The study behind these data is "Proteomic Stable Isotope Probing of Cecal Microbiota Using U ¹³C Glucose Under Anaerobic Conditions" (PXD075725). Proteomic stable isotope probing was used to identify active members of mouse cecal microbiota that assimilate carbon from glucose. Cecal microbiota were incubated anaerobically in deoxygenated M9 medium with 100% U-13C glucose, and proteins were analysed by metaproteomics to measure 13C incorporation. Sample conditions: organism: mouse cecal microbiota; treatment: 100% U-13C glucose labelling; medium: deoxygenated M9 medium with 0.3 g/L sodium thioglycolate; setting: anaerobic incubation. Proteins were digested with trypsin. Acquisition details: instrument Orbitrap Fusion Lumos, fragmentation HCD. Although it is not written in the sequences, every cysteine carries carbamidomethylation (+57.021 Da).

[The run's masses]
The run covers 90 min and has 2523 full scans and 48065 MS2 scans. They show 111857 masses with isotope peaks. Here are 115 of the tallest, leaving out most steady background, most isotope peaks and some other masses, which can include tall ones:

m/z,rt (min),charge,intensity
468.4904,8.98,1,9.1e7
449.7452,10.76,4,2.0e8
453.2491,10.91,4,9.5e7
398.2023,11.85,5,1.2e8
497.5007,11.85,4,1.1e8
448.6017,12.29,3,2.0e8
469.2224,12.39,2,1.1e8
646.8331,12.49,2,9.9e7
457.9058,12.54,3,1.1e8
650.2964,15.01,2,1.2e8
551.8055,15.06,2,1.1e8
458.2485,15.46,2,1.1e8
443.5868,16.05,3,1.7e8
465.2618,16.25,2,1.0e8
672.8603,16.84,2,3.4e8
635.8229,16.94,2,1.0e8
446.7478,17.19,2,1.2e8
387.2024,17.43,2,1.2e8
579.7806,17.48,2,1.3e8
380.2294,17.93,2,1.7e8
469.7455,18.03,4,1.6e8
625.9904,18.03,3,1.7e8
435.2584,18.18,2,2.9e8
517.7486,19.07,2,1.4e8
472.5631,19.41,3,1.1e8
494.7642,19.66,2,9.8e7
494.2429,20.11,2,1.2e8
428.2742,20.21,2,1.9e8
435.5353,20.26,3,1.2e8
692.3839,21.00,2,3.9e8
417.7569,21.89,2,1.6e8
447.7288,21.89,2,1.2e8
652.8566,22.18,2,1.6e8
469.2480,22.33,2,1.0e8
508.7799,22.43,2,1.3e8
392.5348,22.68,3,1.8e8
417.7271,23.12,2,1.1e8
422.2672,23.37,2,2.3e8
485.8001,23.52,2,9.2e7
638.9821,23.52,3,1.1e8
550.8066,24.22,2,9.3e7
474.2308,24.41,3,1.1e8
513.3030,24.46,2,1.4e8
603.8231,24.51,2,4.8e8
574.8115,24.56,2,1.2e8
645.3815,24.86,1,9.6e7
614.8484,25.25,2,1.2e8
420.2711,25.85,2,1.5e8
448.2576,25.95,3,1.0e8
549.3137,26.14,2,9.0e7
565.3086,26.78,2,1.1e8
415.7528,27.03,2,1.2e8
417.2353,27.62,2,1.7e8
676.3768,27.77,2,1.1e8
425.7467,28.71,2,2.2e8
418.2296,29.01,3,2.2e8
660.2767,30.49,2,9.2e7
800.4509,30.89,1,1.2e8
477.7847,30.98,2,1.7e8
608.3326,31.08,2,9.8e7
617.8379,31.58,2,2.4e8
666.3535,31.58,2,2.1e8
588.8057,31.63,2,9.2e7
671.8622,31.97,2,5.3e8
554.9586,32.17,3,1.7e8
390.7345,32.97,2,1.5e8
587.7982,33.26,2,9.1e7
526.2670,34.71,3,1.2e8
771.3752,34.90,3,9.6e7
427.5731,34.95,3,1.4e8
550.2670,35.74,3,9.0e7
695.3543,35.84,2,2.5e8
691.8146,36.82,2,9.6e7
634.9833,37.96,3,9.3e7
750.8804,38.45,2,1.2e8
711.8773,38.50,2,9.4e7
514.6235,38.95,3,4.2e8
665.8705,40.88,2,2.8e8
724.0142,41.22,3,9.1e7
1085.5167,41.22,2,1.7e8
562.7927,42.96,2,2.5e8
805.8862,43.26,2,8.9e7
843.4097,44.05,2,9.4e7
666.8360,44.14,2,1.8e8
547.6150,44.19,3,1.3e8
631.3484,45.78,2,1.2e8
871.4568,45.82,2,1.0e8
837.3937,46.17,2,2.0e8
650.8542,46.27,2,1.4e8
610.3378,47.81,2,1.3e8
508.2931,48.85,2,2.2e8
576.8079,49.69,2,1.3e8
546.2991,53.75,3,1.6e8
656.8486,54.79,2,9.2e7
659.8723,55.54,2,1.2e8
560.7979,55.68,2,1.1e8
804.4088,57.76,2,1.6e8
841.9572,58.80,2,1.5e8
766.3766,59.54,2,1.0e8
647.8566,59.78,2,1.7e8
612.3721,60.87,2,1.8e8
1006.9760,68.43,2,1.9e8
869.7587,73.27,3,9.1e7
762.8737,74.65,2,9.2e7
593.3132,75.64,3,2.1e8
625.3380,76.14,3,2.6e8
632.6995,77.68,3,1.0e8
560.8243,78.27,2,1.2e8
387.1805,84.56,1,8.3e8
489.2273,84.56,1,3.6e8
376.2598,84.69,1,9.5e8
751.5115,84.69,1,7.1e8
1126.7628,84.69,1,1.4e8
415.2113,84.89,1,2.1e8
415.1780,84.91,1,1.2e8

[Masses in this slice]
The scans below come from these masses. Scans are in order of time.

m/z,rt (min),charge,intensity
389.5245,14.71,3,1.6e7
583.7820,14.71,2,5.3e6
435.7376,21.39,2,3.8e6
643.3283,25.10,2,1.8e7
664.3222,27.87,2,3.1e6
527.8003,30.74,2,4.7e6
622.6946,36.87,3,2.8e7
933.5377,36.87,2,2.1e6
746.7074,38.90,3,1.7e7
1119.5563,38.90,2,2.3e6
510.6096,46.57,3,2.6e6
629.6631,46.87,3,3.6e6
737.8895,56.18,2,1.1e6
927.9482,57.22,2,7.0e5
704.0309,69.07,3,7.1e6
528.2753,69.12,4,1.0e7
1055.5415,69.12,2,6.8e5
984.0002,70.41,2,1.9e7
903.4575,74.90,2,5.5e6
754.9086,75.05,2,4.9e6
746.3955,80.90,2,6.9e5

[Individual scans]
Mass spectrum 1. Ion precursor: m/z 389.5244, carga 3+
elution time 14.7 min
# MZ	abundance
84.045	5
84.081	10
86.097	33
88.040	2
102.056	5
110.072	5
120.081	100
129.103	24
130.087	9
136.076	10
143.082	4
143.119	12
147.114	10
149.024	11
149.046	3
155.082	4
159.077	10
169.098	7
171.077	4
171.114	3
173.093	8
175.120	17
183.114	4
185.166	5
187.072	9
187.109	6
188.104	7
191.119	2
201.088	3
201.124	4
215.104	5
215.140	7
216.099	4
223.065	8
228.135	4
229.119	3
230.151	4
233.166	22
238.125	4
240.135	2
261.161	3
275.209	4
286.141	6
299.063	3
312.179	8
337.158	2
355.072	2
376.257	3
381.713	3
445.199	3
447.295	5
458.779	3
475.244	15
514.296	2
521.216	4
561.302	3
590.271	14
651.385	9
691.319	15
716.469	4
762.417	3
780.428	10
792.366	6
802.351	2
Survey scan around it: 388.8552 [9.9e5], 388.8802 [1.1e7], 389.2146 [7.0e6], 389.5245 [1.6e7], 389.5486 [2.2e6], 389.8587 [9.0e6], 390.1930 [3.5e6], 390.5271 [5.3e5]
Peptide call: FLNTTDYHR
Reliability: confident, 99%
Labelled peaks: 175.12 (y1); 312.18 (y2); 475.24 (y3); 238.13 (y3++); 590.27 (y4); 691.32 (y5); 792.37 (y6); 261.16 (b2); 337.16 (y5-H2O++); 445.20 (y7-NH3++); 233.17 (a2); 188.10 (internal-NT-CO); 216.10 (internal-NT); 228.14 (internal-LN); 86.10 (Imm-L/I); 88.04 (Imm-D); 110.07 (Imm-H); 120.08 (Imm-F); 136.08 (Imm-Y)

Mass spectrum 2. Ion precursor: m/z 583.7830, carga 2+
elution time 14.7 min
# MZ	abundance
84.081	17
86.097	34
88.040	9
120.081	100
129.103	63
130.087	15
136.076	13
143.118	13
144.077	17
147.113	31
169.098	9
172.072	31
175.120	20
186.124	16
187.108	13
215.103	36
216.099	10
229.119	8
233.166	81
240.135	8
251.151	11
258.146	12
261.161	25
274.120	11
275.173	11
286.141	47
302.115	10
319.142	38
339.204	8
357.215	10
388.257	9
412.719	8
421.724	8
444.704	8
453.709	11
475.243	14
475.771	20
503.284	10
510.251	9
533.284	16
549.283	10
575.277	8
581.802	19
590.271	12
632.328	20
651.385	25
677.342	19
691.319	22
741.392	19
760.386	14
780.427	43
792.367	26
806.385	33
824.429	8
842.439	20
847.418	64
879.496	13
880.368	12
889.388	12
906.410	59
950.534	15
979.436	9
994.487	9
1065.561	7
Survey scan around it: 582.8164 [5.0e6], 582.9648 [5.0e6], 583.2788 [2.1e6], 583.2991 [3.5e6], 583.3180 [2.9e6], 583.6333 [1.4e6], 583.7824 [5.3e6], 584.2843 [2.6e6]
The same neutral mass as scan 1, at another charge and at about the same time. Recurring here: scan 1's b2, y1, y3, y4, y5 and y6.
Peptide call: FLNTTDYHR
Reliability: confident, 99%
Labelled peaks: 175.12 (y1); 475.24 (y3); 590.27 (y4); 691.32 (y5); 792.37 (y6); 906.41 (y7); 453.71 (y7++); 510.25 (y8++); 261.16 (b2); 889.39 (y7-NH3); 444.70 (y7-H2O++); 233.17 (a2); 575.28 (parent-NH3++); 86.10 (Imm-L/I); 88.04 (Imm-D); 120.08 (Imm-F); 136.08 (Imm-Y)

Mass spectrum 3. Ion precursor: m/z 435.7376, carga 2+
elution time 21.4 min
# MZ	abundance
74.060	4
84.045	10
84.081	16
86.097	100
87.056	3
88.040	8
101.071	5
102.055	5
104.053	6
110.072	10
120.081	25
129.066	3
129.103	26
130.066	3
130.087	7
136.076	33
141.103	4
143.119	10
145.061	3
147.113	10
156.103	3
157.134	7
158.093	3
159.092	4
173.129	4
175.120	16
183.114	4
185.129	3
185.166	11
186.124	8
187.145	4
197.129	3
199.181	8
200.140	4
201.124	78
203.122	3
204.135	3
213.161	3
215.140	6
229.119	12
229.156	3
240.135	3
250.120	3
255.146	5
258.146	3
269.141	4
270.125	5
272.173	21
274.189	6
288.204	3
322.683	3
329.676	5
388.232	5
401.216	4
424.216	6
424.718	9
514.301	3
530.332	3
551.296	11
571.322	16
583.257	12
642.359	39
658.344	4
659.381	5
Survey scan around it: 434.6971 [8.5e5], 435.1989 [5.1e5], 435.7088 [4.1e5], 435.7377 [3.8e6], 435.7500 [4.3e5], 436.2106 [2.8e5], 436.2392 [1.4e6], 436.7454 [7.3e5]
Peptide call: DIAGIEPR
Reliability: confident, 99%
Labelled peaks: 175.12 (y1); 272.17 (y2); 401.22 (y3); 514.30 (y4); 571.32 (y5); 642.36 (y6); 229.12 (b2); 158.09 (y1-NH3); 255.15 (y2-NH3); 88.04 (a1); 201.12 (a2); 101.07 (internal-AG-CO); 129.07 (internal-AG); 157.13 (internal-IA-CO); 185.13 (internal-IA); 84.05 (Imm-E-H2O); 86.10 (Imm-L/I); 102.06 (Imm-E)

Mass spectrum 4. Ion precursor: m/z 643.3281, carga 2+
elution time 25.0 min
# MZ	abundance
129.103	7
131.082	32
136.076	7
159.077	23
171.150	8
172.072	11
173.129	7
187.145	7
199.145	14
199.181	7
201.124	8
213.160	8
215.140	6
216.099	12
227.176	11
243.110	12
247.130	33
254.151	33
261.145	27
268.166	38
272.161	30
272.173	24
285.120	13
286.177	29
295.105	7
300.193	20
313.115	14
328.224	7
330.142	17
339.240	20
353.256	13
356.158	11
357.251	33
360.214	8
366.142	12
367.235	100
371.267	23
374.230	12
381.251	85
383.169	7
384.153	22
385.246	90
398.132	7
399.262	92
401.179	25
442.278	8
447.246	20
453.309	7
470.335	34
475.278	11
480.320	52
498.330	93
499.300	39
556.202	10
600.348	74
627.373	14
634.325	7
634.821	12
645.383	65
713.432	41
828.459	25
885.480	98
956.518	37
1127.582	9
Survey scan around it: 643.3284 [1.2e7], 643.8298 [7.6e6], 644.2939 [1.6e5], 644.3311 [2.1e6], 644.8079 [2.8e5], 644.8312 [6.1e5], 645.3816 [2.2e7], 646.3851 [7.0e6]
Peptide call: SAGNAGDITGGLPR
Reliability: confident, 99%
Labelled peaks: 272.17 (y2); 442.28 (y4); 499.30 (y5); 600.35 (y6); 713.43 (y7); 828.46 (y8); 885.48 (y9); 956.52 (y10); 1127.58 (y12); 159.08 (b2); 216.10 (b3); 330.14 (b4); 401.18 (b5); 313.12 (b4-NH3); 383.17 (b5-H2O); 384.15 (b5-NH3); 556.20 (b7-NH3); 131.08 (a2); 634.33 (parent-H2O++); 634.82 (parent-NH3++); 243.11 (internal-AGN); 254.15 (internal-ITG-H2O); 268.17 (internal-GLP); 272.16 (internal-ITG)

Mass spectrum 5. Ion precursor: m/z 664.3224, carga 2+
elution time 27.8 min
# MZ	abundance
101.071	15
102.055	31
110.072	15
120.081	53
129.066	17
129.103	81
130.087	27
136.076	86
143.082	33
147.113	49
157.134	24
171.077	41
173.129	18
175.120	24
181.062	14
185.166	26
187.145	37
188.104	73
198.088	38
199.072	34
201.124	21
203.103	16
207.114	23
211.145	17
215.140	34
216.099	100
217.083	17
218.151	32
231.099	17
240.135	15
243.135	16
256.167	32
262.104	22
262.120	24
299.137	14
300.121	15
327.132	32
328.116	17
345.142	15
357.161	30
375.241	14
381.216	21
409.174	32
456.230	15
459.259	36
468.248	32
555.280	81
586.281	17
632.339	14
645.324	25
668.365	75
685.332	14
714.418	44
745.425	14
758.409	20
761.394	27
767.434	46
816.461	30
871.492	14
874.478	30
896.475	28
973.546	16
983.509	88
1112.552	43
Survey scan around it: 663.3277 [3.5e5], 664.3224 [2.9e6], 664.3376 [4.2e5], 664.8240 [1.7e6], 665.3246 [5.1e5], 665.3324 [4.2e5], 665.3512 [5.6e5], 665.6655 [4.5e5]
Peptide call: NTESEVISSYAK
Reliability: confident, 99%
Labelled peaks: 147.11 (y1); 218.15 (y2); 381.22 (y3); 468.25 (y4); 555.28 (y5); 668.37 (y6); 767.43 (y7); 896.48 (y8); 983.51 (y9); 1112.55 (y10); 216.10 (b2); 345.14 (b3); 129.10 (y1-H2O); 130.09 (y1-NH3); 201.12 (y2-NH3); 198.09 (b2-H2O); 199.07 (b2-NH3); 327.13 (b3-H2O); 328.12 (b3-NH3); 188.10 (a2); 203.10 (internal-TE-CO); 217.08 (internal-ES); 231.10 (internal-TE); 409.17 (internal-SSYA); 102.06 (Imm-E); 136.08 (Imm-Y)

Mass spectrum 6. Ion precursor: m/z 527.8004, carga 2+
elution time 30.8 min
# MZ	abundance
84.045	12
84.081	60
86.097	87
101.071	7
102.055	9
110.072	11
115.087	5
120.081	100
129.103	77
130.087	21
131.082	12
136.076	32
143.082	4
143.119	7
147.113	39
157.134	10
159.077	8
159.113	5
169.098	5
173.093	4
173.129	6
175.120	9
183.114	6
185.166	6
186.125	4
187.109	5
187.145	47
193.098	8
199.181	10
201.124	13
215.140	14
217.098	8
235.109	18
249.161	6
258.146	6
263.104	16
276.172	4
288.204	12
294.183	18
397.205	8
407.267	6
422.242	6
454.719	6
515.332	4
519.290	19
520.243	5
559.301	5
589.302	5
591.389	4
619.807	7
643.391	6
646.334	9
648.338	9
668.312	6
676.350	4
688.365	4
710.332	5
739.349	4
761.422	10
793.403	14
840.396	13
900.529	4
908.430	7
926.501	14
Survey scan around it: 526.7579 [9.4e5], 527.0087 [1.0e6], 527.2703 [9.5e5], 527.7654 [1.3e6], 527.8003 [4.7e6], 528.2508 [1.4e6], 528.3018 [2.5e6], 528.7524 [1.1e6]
Peptide call: KGYDAILFK
Reliability: confident, 99%
Labelled peaks: 147.11 (y1); 294.18 (y2); 407.27 (y3); 591.39 (y5); 926.50 (y8); 186.13 (b2); 648.34 (b6); 761.42 (b7); 129.10 (y1-H2O); 130.09 (y1-NH3); 276.17 (y2-H2O); 169.10 (b2-NH3); 519.29 (parent-NH3++); 84.08 (Imm-K-NH3); 86.10 (Imm-L/I); 120.08 (Imm-F); 136.08 (Imm-Y)
Further peaks fit a co-eluting peptide: FDFSHFQK/2 at m/z 528.25, with 263.10 (b2); 422.24 (y3); 559.30 (y4); 646.33 (y5); 793.40 (y6); 908.43 (y7)

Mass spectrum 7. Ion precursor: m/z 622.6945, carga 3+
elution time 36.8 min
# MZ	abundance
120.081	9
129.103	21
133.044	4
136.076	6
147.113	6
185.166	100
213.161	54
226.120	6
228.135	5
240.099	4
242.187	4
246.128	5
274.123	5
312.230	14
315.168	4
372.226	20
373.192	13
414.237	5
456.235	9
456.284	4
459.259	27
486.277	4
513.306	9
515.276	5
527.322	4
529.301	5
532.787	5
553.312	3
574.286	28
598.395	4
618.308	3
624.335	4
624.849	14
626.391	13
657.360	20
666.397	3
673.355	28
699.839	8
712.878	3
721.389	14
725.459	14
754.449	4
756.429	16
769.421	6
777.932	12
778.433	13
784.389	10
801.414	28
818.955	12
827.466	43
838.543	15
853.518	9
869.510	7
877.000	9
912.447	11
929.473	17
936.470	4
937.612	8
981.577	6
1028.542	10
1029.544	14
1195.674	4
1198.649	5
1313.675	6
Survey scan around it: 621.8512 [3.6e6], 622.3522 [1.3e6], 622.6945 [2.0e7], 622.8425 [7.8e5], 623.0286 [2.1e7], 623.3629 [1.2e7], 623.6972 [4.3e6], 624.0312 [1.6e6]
Peptide call: IVVLKDGIVQQVDSPQK
Reliability: confident, 99%
Labelled peaks: 147.11 (y1); 372.23 (y3); 459.26 (y4); 574.29 (y5); 673.36 (y6); 801.41 (y7); 929.47 (y8); 1028.54 (y9); 1198.65 (y11); 1313.68 (y12); 721.39 (y13++); 777.93 (y14++); 827.47 (y15++); 877.00 (y16++); 213.16 (b2); 312.23 (b3); 725.46 (b7); 838.54 (b8); 937.61 (b9); 129.10 (y1-H2O); 784.39 (y7-NH3); 912.45 (y8-NH3); 456.24 (y8-H2O++); 712.88 (y13-NH3++); 769.42 (y14-NH3++); 818.96 (y15-NH3++); 185.17 (a2); 226.12 (internal-PQ); 228.14 (internal-VQ); 242.19 (internal-LK); 414.24 (internal-LKDG); 456.28 (internal-VLKD); 778.43 (y14++ M+1)
Further peaks fit a co-eluting peptide: LVCLVGAPEGVK/2 at m/z 621.35, with 373.19 (b3); 486.28 (b4); 529.30 (y5); 657.36 (y7); 756.43 (y8); 869.51 (y9); 1029.54 (y10)

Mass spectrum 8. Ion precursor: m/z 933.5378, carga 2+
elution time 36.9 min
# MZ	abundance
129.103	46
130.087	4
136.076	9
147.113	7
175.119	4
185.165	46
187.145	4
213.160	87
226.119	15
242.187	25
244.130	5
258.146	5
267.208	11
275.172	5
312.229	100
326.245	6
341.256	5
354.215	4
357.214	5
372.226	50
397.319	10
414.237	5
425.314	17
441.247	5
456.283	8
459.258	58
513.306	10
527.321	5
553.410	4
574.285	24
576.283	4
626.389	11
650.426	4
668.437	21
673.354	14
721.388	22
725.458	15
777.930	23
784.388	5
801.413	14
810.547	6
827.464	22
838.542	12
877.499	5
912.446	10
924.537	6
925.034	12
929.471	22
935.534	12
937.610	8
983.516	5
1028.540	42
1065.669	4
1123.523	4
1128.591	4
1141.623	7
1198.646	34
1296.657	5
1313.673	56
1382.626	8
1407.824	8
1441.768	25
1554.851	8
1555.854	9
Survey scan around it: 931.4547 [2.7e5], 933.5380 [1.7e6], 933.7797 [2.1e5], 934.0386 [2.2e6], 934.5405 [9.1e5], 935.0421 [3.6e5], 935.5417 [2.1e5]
Same neutral mass as scan 7, at another charge and at about the same time. Shared peaks include scan 7's y7, y8, y9, y11, y12, y13++, y14++ and y15++.
Peptide call: IVVLKDGIVQQVDSPQK
Reliability: confident, 99%
Labelled peaks: 147.11 (y1); 275.17 (y2); 372.23 (y3); 459.26 (y4); 574.29 (y5); 673.35 (y6); 801.41 (y7); 929.47 (y8); 1028.54 (y9); 1141.62 (y10); 1198.65 (y11); 1313.67 (y12); 1441.77 (y13); 721.39 (y13++); 1554.85 (y14); 777.93 (y14++); 827.46 (y15++); 213.16 (b2); 312.23 (b3); 425.31 (b4); 553.41 (b5); 668.44 (b6); 725.46 (b7); 838.54 (b8); 937.61 (b9); 1065.67 (b10); 1407.82 (b13); 129.10 (y1-H2O); 130.09 (y1-NH3); 258.15 (y2-NH3); 354.22 (y3-H2O); 441.25 (y4-H2O); 784.39 (y7-NH3); 912.45 (y8-NH3); 1296.66 (y12-NH3); 650.43 (b6-H2O); 185.17 (a2); 397.32 (a4); 810.55 (a8); 924.54 (parent-H2O++); 925.03 (parent-NH3++); 226.12 (internal-PQ); 242.19 (internal-LK); 244.13 (internal-KD); 341.26 (internal-VLK); 357.21 (internal-LKD); 414.24 (internal-LKDG); 456.28 (internal-VLKD); 1555.85 (y14 M+1)

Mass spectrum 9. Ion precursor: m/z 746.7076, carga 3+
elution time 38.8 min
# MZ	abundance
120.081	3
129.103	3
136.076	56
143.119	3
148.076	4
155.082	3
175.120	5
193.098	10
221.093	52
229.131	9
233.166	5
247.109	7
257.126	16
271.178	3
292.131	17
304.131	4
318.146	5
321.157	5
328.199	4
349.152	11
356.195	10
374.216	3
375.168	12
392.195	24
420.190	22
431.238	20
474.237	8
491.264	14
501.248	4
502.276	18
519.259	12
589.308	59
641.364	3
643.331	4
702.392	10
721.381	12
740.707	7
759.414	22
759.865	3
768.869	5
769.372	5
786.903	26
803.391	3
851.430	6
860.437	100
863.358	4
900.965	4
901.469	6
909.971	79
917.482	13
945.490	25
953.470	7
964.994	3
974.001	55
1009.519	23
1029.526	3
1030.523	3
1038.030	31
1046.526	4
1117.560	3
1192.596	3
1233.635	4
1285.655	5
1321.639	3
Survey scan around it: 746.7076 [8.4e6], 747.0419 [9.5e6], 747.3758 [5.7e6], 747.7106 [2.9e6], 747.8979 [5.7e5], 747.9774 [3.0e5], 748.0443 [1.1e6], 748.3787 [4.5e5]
Peptide call: YGAGAVFMRPAAEGTGISAGGAAR
Reliability: confident, 99%
Labelled peaks: 175.12 (y1); 374.22 (y4); 431.24 (y5); 502.28 (y6); 589.31 (y7); 702.39 (y8); 759.41 (y9); 917.48 (y11); 1046.53 (y12); 1117.56 (y13); 1285.66 (y15); 643.33 (y15++); 721.38 (y16++); 786.90 (y17++); 860.44 (y18++); 909.97 (y19++); 945.49 (y20++); 974.00 (y21++); 1009.52 (y22++); 1038.03 (y23++); 221.09 (b2); 292.13 (b3); 349.15 (b4); 420.19 (b5); 519.26 (b6); 953.47 (b9); 1192.60 (b12); 1321.64 (b13); 768.87 (b16++); 229.13 (y2-NH3); 851.43 (y18-H2O++); 900.97 (y19-H2O++); 964.99 (y21-H2O++); 1029.53 (y23-NH3++); 501.25 (b6-H2O); 759.87 (b16-H2O++); 193.10 (a2); 321.16 (a4); 392.20 (a5); 491.26 (a6); 740.71 (parent-H2O+++); 257.13 (internal-GAGA); 120.08 (Imm-F); 136.08 (Imm-Y); 769.37 (b16++ M+1); 901.47 (y19-H2O++ M+1)

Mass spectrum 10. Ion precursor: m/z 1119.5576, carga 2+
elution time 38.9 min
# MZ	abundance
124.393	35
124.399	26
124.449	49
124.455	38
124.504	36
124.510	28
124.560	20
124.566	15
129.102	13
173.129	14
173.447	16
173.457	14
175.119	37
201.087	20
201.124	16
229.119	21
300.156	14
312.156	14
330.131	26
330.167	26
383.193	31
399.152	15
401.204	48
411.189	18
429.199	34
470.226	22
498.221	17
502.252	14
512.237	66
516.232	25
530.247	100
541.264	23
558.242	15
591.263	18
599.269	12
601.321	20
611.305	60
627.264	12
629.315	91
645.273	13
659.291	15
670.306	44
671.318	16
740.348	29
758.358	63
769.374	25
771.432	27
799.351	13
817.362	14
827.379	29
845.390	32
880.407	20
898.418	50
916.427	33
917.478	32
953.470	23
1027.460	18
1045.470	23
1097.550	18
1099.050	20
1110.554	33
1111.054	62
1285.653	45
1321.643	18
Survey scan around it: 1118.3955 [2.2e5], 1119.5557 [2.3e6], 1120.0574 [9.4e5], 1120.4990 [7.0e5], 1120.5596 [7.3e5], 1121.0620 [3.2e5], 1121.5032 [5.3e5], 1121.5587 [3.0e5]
Same neutral mass as scan 9, at another charge and at about the same time. Shared peaks include that scan's b9, b13, y1, y11 and y15.
Peptide call: YGAGAVFMRPAAEGTGISAGGAAR
Reliability: tentative, 60%
Labelled peaks: 175.12 (y1); 917.48 (y11); 1285.65 (y15); 953.47 (b9); 1321.64 (b13); 1110.55 (parent-H2O++); 1111.05 (parent-NH3++)

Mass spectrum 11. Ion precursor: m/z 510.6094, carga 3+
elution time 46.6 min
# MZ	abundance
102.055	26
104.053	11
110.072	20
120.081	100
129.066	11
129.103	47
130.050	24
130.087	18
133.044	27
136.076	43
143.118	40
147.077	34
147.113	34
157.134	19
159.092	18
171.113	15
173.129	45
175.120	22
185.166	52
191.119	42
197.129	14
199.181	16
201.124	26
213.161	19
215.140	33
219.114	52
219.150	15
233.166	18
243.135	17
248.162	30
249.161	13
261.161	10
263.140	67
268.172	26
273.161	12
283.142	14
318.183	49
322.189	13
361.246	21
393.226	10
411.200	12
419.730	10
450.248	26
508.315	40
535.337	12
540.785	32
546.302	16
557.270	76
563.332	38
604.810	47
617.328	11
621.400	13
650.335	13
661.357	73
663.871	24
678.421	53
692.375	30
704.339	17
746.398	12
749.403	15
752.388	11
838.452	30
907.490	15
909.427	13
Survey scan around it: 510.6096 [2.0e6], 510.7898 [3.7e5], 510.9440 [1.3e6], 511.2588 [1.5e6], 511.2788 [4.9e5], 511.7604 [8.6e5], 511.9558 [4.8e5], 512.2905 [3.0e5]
Peptide call: AIHAGLECGLFLTK
Reliability: confident, 99%
Labelled peaks: 147.11 (y1); 248.16 (y2); 361.25 (y3); 508.32 (y4); 621.40 (y5); 678.42 (y6); 838.45 (y7); 419.73 (y7++); 322.19 (b3); 393.23 (b4); 450.25 (b5); 563.33 (b6); 692.38 (b7); 909.43 (b9); 129.10 (y1-H2O); 130.09 (y1-NH3); 273.16 (b6-H2O++); 157.13 (a2); 535.34 (a6); 318.18 (internal-GLF); 102.06 (Imm-E); 110.07 (Imm-H); 120.08 (Imm-F); 133.04 (Imm-C(cam))

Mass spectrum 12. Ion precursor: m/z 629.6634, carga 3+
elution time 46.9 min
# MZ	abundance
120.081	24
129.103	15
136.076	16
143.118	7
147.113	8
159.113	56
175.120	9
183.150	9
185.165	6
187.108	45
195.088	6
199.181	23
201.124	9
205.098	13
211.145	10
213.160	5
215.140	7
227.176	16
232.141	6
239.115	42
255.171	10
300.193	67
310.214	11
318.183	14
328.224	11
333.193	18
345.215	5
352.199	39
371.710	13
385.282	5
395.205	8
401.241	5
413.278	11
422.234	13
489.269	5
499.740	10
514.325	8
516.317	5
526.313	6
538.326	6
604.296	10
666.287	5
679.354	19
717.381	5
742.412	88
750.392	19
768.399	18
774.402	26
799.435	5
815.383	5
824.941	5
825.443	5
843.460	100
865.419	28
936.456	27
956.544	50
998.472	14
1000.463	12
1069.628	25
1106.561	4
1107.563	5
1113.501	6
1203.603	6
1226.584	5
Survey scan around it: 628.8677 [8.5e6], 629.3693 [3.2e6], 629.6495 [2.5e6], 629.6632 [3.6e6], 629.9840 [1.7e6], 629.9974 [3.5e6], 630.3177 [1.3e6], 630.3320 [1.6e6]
Peptide call: THLPIVIDPSHATGDWK
Reliability: fairly confident, 90%
Labelled peaks: 147.11 (y1); 333.19 (y2); 998.47 (y9); 499.74 (y9++); 1113.50 (y10); 1226.58 (y11); 768.40 (y14++); 824.94 (y15++); 239.12 (b2); 352.20 (b3); 129.10 (y1-H2O); 825.44 (y15++ M+1)
Further peaks fit a co-eluting peptide: SVLITPEVIER/2 at m/z 628.37, with 175.12 (y1); 187.11 (b2); 300.19 (b3); 413.28 (b4); 514.33 (b5); 516.32 (y4); 742.41 (y6); 843.46 (y7); 956.54 (y8); 1069.63 (y9)

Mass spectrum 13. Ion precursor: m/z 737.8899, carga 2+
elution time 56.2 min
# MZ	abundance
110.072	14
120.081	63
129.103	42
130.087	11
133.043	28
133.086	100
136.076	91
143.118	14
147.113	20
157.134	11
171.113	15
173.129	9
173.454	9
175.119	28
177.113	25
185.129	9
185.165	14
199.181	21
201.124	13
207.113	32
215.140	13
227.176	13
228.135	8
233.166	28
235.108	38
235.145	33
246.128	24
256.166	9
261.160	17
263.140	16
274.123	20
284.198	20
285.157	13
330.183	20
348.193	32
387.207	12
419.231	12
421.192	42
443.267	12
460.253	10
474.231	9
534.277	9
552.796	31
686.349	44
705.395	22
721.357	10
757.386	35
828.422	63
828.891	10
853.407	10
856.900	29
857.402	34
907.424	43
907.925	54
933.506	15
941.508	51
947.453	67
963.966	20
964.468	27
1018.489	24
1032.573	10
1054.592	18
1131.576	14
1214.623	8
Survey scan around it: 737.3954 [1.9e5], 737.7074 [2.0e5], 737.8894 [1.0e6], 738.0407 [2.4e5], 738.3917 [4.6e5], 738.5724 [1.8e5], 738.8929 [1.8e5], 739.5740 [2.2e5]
Peptide call: FLCIIAAPEGVER
Reliability: confident, 99%
Labelled peaks: 175.12 (y1); 460.25 (y4); 686.35 (y6); 757.39 (y7); 828.42 (y8); 941.51 (y9); 1054.59 (y10); 1214.62 (y11); 261.16 (b2); 421.19 (b3); 534.28 (b4); 233.17 (a2); 256.17 (internal-IAA); 387.21 (internal-LCI); 120.08 (Imm-F); 133.04 (Imm-C(cam))

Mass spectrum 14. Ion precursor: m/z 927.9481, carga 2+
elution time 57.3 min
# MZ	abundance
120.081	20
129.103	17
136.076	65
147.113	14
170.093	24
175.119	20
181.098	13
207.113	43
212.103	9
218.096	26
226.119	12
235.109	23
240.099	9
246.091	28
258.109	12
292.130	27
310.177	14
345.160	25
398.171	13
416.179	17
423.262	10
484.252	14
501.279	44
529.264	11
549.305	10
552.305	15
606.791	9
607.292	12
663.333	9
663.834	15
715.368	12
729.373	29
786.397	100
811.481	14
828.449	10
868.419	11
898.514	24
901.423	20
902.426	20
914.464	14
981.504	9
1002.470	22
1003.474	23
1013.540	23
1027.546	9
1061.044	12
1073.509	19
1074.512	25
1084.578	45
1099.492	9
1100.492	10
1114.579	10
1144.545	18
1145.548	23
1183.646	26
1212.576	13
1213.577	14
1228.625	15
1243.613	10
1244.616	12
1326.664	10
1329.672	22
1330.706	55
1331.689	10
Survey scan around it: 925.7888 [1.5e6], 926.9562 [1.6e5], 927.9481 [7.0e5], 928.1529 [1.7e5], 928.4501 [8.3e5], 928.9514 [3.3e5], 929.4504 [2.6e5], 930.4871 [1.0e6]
Peptide call: SFYQTNSLQAYELYK
Reliability: confident, 99%
Labelled peaks: 147.11 (y1); 310.18 (y2); 423.26 (y3); 552.31 (y4); 715.37 (y5); 914.46 (y7); 1027.55 (y8); 1114.58 (y9); 1228.63 (y10); 1329.67 (y11); 729.37 (y12++); 235.11 (b2); 398.17 (b3); 129.10 (y1-H2O); 207.11 (a2); 120.08 (Imm-F); 136.08 (Imm-Y)

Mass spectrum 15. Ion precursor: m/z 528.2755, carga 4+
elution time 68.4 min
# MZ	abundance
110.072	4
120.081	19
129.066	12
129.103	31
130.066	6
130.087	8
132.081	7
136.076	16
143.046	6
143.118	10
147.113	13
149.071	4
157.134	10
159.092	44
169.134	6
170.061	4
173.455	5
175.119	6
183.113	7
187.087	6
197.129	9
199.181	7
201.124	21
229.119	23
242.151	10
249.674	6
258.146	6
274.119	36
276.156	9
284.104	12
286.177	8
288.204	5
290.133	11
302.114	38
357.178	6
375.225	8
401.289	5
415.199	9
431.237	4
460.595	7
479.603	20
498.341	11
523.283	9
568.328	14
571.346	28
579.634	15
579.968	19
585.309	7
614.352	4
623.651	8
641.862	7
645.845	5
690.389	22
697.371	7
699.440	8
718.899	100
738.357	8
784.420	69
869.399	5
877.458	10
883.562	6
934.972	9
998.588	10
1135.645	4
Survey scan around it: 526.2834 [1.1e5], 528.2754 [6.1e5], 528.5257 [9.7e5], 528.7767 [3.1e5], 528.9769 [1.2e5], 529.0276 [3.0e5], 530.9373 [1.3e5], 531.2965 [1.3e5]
Peptide call: GALDWMGPFHDAIKPVVEK
Reliability: confident, 99%
Labelled peaks: 147.11 (y1); 276.16 (y2); 375.23 (y3); 571.35 (y5); 286.18 (y5++); 699.44 (y6); 883.56 (y8); 998.59 (y9); 1135.65 (y10); 568.33 (y10++); 641.86 (y11++); 690.39 (y12++); 460.60 (y12+++); 718.90 (y13++); 479.60 (y13+++); 784.42 (y14++); 523.28 (y14+++); 877.46 (y15++); 585.31 (y15+++); 934.97 (y16++); 623.65 (y16+++); 129.07 (b2); 242.15 (b3); 357.18 (b4); 129.10 (y1-H2O); 130.09 (y1-NH3); 258.15 (y2-H2O); 169.13 (internal-PV-CO); 197.13 (internal-PV); 201.12 (internal-LD-CO); 229.12 (internal-LD); 274.12 (internal-DW-CO); 302.11 (internal-DW); 415.20 (internal-LDW); 110.07 (Imm-H); 120.08 (Imm-F); 159.09 (Imm-W)

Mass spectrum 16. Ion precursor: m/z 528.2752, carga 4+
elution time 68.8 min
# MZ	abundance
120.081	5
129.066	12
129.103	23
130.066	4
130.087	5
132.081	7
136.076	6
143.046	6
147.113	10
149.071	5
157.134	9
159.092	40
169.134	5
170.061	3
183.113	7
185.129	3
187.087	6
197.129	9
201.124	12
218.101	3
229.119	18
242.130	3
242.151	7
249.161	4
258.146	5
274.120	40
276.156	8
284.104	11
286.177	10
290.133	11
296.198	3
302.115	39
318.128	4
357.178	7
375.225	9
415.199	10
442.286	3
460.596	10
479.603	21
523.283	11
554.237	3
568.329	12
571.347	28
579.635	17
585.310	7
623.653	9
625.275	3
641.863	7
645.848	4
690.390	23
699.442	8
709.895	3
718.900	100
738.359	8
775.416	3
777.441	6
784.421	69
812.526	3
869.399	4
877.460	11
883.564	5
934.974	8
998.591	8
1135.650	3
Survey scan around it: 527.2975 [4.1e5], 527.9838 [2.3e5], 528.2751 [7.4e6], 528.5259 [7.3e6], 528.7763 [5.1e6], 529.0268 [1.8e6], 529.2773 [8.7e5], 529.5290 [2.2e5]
The same precursor as scan 15 and at about the same time. The peaks in common include scan 15's y13++, y13+++, y14++, y14+++, y15++, y15+++, y16++ and y16+++.
Peptide call: GALDWMGPFHDAIKPVVEK
Reliability: confident, 99%
Labelled peaks: 147.11 (y1); 276.16 (y2); 375.23 (y3); 571.35 (y5); 286.18 (y5++); 699.44 (y6); 812.53 (y7); 883.56 (y8); 442.29 (y8++); 998.59 (y9); 1135.65 (y10); 568.33 (y10++); 641.86 (y11++); 690.39 (y12++); 460.60 (y12+++); 718.90 (y13++); 479.60 (y13+++); 784.42 (y14++); 523.28 (y14+++); 877.46 (y15++); 585.31 (y15+++); 934.97 (y16++); 623.65 (y16+++); 129.07 (b2); 242.15 (b3); 357.18 (b4); 129.10 (y1-H2O); 130.09 (y1-NH3); 258.15 (y2-H2O); 709.90 (y13-H2O++); 775.42 (y14-H2O++); 157.13 (internal-AL-CO); 169.13 (internal-PV-CO); 185.13 (internal-AL); 197.13 (internal-PV); 201.12 (internal-LD-CO); 229.12 (internal-LD); 274.12 (internal-DW-CO); 290.13 (internal-WM-CO); 296.20 (internal-PVV); 302.12 (internal-DW); 318.13 (internal-WM); 415.20 (internal-LDW); 120.08 (Imm-F); 159.09 (Imm-W)

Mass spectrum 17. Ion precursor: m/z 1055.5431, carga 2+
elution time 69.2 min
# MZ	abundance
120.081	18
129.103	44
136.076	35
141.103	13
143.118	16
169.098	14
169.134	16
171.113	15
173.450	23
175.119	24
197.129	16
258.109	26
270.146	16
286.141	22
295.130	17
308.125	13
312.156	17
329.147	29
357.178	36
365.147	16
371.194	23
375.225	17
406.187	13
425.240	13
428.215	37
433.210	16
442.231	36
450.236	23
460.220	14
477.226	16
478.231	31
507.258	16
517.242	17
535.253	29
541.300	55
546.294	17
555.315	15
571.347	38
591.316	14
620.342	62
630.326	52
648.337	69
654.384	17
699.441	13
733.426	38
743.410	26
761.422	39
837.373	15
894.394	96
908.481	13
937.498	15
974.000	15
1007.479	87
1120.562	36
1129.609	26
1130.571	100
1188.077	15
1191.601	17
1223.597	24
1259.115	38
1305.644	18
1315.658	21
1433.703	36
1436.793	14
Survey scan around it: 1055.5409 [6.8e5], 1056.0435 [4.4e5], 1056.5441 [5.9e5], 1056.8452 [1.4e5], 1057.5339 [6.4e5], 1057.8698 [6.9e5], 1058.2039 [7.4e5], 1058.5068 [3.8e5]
Same neutral mass as scan 16, at another charge and at about the same time. The peaks in common include that scan's b4, y3, y5 and y6.
Peptide call: GALDWMGPFHDAIKPVVEK
Reliability: fairly confident, 90%
Labelled peaks: 375.23 (y3); 571.35 (y5); 699.44 (y6); 1436.79 (y13); 357.18 (b4); 129.10 (y1-H2O); 120.08 (Imm-F)

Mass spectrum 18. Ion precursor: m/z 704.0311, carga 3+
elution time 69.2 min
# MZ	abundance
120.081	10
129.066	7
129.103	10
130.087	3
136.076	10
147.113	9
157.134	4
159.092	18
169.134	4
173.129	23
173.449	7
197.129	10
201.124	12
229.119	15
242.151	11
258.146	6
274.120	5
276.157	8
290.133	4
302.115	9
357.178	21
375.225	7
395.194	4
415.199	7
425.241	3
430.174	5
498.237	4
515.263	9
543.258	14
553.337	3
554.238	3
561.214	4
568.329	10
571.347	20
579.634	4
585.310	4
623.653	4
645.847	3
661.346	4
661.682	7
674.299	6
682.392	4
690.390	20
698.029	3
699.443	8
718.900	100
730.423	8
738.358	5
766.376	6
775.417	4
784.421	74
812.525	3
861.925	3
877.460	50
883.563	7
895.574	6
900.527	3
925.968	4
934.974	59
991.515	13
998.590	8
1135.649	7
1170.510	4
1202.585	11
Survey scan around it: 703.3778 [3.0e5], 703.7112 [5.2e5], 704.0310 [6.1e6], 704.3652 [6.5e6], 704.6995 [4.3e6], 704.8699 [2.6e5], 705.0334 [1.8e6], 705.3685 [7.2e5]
Same neutral mass as scan 17, in a different charge state and at about the same time. Recurring here: that scan's b4, y3, y5 and y6.
Peptide call: GALDWMGPFHDAIKPVVEK
Reliability: confident, 99%
Labelled peaks: 147.11 (y1); 276.16 (y2); 375.23 (y3); 571.35 (y5); 699.44 (y6); 812.53 (y7); 883.56 (y8); 998.59 (y9); 1135.65 (y10); 568.33 (y10++); 690.39 (y12++); 718.90 (y13++); 784.42 (y14++); 877.46 (y15++); 934.97 (y16++); 623.65 (y16+++); 991.52 (y17++); 661.35 (y17+++); 129.07 (b2); 242.15 (b3); 357.18 (b4); 543.26 (b5); 674.30 (b6); 129.10 (y1-H2O); 130.09 (y1-NH3); 258.15 (y2-H2O); 553.34 (y5-H2O); 775.42 (y14-H2O++); 925.97 (y16-H2O++); 515.26 (a5); 698.03 (parent-H2O+++); 169.13 (internal-PV-CO); 197.13 (internal-PV); 201.12 (internal-LD-CO); 229.12 (internal-LD); 274.12 (internal-DW-CO); 302.12 (internal-DW); 415.20 (internal-LDW); 425.24 (internal-PVVE); 120.08 (Imm-F); 159.09 (Imm-W); 661.68 (y17+++ M+1)

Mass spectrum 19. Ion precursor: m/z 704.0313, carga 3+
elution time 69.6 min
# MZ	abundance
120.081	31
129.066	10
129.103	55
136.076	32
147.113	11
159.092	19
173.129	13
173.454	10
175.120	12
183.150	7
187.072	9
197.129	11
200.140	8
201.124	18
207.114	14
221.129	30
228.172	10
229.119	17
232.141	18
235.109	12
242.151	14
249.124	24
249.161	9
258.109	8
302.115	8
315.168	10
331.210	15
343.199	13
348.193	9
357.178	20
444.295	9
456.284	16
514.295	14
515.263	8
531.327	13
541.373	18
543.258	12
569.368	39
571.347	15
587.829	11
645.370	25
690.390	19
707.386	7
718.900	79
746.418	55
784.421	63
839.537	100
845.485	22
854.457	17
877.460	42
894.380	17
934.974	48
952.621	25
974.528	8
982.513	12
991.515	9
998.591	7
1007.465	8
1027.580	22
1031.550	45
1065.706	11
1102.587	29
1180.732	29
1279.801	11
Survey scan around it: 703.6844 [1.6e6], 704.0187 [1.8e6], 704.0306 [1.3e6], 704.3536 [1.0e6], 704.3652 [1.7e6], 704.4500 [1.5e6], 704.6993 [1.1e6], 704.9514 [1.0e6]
The same neutral mass as scan 16, at another charge. The peaks in common include scan 16's y1, y5, y9, y12++, y13++, y14++, y15++ and y16++.
Peptide call: GALDWMGPFHDAIKPVVEK
Reliability: confident, 99%
Labelled peaks: 147.11 (y1); 571.35 (y5); 998.59 (y9); 690.39 (y12++); 718.90 (y13++); 784.42 (y14++); 877.46 (y15++); 934.97 (y16++); 991.52 (y17++); 129.07 (b2); 242.15 (b3); 357.18 (b4); 543.26 (b5); 129.10 (y1-H2O); 456.28 (y4-H2O); 982.51 (y17-H2O++); 515.26 (a5); 120.08 (Imm-F); 159.09 (Imm-W)
Further peaks fit a co-eluting peptide: TFVSNGCQIAGEVTNSIVGR/3 at m/z 703.68, with 175.12 (y1); 232.14 (y2); 249.12 (b2); 331.21 (y3); 348.19 (b3); 444.30 (y4); 531.33 (y5); 645.37 (y6); 746.42 (y7); 845.49 (y8); 894.38 (b8); 974.53 (y9); 1007.47 (b9); 1031.55 (y10); 1102.59 (y11)

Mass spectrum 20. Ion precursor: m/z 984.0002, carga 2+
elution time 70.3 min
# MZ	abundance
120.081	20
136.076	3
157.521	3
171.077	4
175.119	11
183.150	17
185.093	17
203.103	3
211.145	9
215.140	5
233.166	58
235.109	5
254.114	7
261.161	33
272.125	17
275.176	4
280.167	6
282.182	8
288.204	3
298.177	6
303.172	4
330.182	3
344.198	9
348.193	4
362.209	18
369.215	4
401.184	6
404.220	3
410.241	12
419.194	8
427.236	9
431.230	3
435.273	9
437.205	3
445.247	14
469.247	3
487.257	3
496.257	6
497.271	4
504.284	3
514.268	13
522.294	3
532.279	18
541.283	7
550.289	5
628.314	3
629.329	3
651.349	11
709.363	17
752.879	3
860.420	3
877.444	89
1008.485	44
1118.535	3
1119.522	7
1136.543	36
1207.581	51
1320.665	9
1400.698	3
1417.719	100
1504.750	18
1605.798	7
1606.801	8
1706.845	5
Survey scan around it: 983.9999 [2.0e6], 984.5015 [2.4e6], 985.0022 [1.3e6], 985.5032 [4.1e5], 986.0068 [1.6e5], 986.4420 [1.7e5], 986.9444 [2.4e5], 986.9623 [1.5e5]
Peptide call: unknown

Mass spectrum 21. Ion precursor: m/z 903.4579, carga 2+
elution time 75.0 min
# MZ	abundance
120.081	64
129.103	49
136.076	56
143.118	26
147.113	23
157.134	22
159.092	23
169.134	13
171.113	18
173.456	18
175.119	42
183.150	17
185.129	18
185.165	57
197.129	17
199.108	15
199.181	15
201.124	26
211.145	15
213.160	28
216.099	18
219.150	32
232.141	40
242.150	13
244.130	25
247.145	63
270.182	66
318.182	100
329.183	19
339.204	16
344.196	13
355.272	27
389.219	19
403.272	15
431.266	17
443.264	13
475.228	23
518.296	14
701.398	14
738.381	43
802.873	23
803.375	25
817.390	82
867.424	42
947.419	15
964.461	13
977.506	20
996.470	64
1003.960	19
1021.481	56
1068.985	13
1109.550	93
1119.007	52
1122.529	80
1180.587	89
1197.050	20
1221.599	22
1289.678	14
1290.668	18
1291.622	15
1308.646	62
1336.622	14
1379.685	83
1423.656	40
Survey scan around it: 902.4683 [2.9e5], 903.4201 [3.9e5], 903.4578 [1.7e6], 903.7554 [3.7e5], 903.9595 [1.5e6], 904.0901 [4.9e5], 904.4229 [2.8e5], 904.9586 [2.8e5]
Peptide call: VIGISDVTGFPEIMDGR
Reliability: confident, 99%
Labelled peaks: 175.12 (y1); 232.14 (y2); 817.39 (y7); 964.46 (y8); 1021.48 (y9); 1122.53 (y10); 1221.60 (y11); 1336.62 (y12); 1423.66 (y13); 213.16 (b2); 270.18 (b3); 185.17 (a2); 120.08 (Imm-F)

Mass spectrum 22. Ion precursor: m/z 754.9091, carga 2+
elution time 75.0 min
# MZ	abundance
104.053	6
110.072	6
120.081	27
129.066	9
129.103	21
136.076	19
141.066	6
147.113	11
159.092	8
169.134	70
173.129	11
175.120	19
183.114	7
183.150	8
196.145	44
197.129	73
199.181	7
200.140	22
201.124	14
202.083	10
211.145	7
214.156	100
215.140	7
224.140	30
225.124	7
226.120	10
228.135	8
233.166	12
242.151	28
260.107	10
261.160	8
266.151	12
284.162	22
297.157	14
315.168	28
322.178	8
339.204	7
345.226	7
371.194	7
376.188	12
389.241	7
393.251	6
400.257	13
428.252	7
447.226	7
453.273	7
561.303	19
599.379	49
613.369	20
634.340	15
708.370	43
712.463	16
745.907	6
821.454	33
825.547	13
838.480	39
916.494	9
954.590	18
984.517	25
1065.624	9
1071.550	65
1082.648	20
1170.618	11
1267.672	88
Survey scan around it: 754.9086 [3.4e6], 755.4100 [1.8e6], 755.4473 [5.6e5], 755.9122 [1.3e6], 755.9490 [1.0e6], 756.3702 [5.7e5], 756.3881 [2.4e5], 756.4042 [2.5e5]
Peptide call: QLPVSYLFSEVAR
Reliability: confident, 99%
Labelled peaks: 175.12 (y1); 345.23 (y3); 561.30 (y5); 708.37 (y6); 821.45 (y7); 984.52 (y8); 1071.55 (y9); 1170.62 (y10); 1267.67 (y11); 634.34 (y11++); 242.15 (b2); 339.20 (b3); 224.14 (b2-H2O); 225.12 (b2-NH3); 322.18 (b3-NH3); 214.16 (a2); 745.91 (parent-H2O++); 169.13 (internal-PV-CO); 183.15 (internal-LP-CO); 197.13 (internal-PV); 211.15 (internal-LP); 233.17 (internal-LF-CO); 261.16 (internal-LF); 266.15 (internal-PVS-H2O); 284.16 (internal-PVS); 447.23 (internal-PVSY); 120.08 (Imm-F); 136.08 (Imm-Y)
Further peaks fit a co-eluting peptide: ISNIQEILPILEK/2 at m/z 755.45, with 147.11 (y1); 201.12 (b2); 315.17 (b3); 389.24 (y3); 428.25 (b4); 599.38 (y5); 712.46 (y6); 825.55 (y7); 954.59 (y8); 1082.65 (y9)

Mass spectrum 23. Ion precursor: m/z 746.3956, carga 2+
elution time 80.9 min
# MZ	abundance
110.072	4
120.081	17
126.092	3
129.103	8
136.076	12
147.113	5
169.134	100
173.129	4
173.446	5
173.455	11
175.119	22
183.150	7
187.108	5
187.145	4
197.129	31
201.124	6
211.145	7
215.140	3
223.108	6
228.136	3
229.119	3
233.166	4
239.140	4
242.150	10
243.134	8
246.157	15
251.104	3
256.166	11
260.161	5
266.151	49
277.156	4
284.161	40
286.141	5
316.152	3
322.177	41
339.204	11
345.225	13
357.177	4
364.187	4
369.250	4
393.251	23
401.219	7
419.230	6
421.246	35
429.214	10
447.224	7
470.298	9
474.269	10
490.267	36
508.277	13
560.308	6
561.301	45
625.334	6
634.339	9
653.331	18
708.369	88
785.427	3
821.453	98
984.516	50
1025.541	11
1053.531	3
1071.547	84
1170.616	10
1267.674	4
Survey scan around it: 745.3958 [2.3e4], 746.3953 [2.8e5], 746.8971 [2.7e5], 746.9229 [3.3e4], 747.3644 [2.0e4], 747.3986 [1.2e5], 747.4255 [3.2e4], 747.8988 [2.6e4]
Relative to scan 22, this peptide measures about 17.03 Da lighter. The peaks in common include that scan's y5, y6, y7, y8, y9, y10, y11 and y11++. Shifted by that mass: scan 22's b3 to 322.18.
Peptide call: [Gln->pyro-Glu]-QLPVSYLFSEVAR
Reliability: confident, 99%
Labelled peaks: 175.12 (y1); 246.16 (y2); 345.23 (y3); 474.27 (y4); 561.30 (y5); 708.37 (y6); 821.45 (y7); 984.52 (y8); 1071.55 (y9); 1170.62 (y10); 1267.67 (y11); 634.34 (y11++); 322.18 (b3); 421.25 (b4); 508.28 (b5); 1053.53 (y9-H2O); 625.33 (y11-H2O++); 490.27 (b5-H2O); 653.33 (b6-H2O); 197.13 (a2); 393.25 (a4); 183.15 (internal-LP-CO); 187.11 (internal-VS); 201.12 (internal-EV-CO); 211.15 (internal-LP); 223.11 (internal-SY-CO); 229.12 (internal-EV); 251.10 (internal-SY); 266.15 (internal-PVS-H2O); 277.16 (internal-YL); 284.16 (internal-PVS); 316.15 (internal-SEV); 364.19 (internal-SYL); 447.22 (internal-PVSY); 560.31 (internal-PVSYL); 120.08 (Imm-F); 136.08 (Imm-Y)

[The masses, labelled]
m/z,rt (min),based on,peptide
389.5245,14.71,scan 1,FLNTTDYHR
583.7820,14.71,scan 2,FLNTTDYHR
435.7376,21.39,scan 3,DIAGIEPR
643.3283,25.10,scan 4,SAGNAGDITGGLPR
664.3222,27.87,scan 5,NTESEVISSYAK
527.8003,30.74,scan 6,KGYDAILFK
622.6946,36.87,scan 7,IVVLKDGIVQQVDSPQK
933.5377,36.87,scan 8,IVVLKDGIVQQVDSPQK
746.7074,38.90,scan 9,YGAGAVFMRPAAEGTGISAGGAAR
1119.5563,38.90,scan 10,YGAGAVFMRPAAEGTGISAGGAAR (uncertain)
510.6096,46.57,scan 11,AIHAGLECGLFLTK
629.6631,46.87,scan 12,THLPIVIDPSHATGDWK
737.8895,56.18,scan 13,FLCIIAAPEGVER
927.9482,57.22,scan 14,SFYQTNSLQAYELYK
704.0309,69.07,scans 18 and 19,GALDWMGPFHDAIKPVVEK
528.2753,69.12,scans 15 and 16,GALDWMGPFHDAIKPVVEK
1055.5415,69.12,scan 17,GALDWMGPFHDAIKPVVEK
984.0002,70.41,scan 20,unassigned
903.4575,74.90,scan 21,VIGISDVTGFPEIMDGR
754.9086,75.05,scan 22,QLPVSYLFSEVAR
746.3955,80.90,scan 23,[Gln->pyro-Glu]-QLPVSYLFSEVAR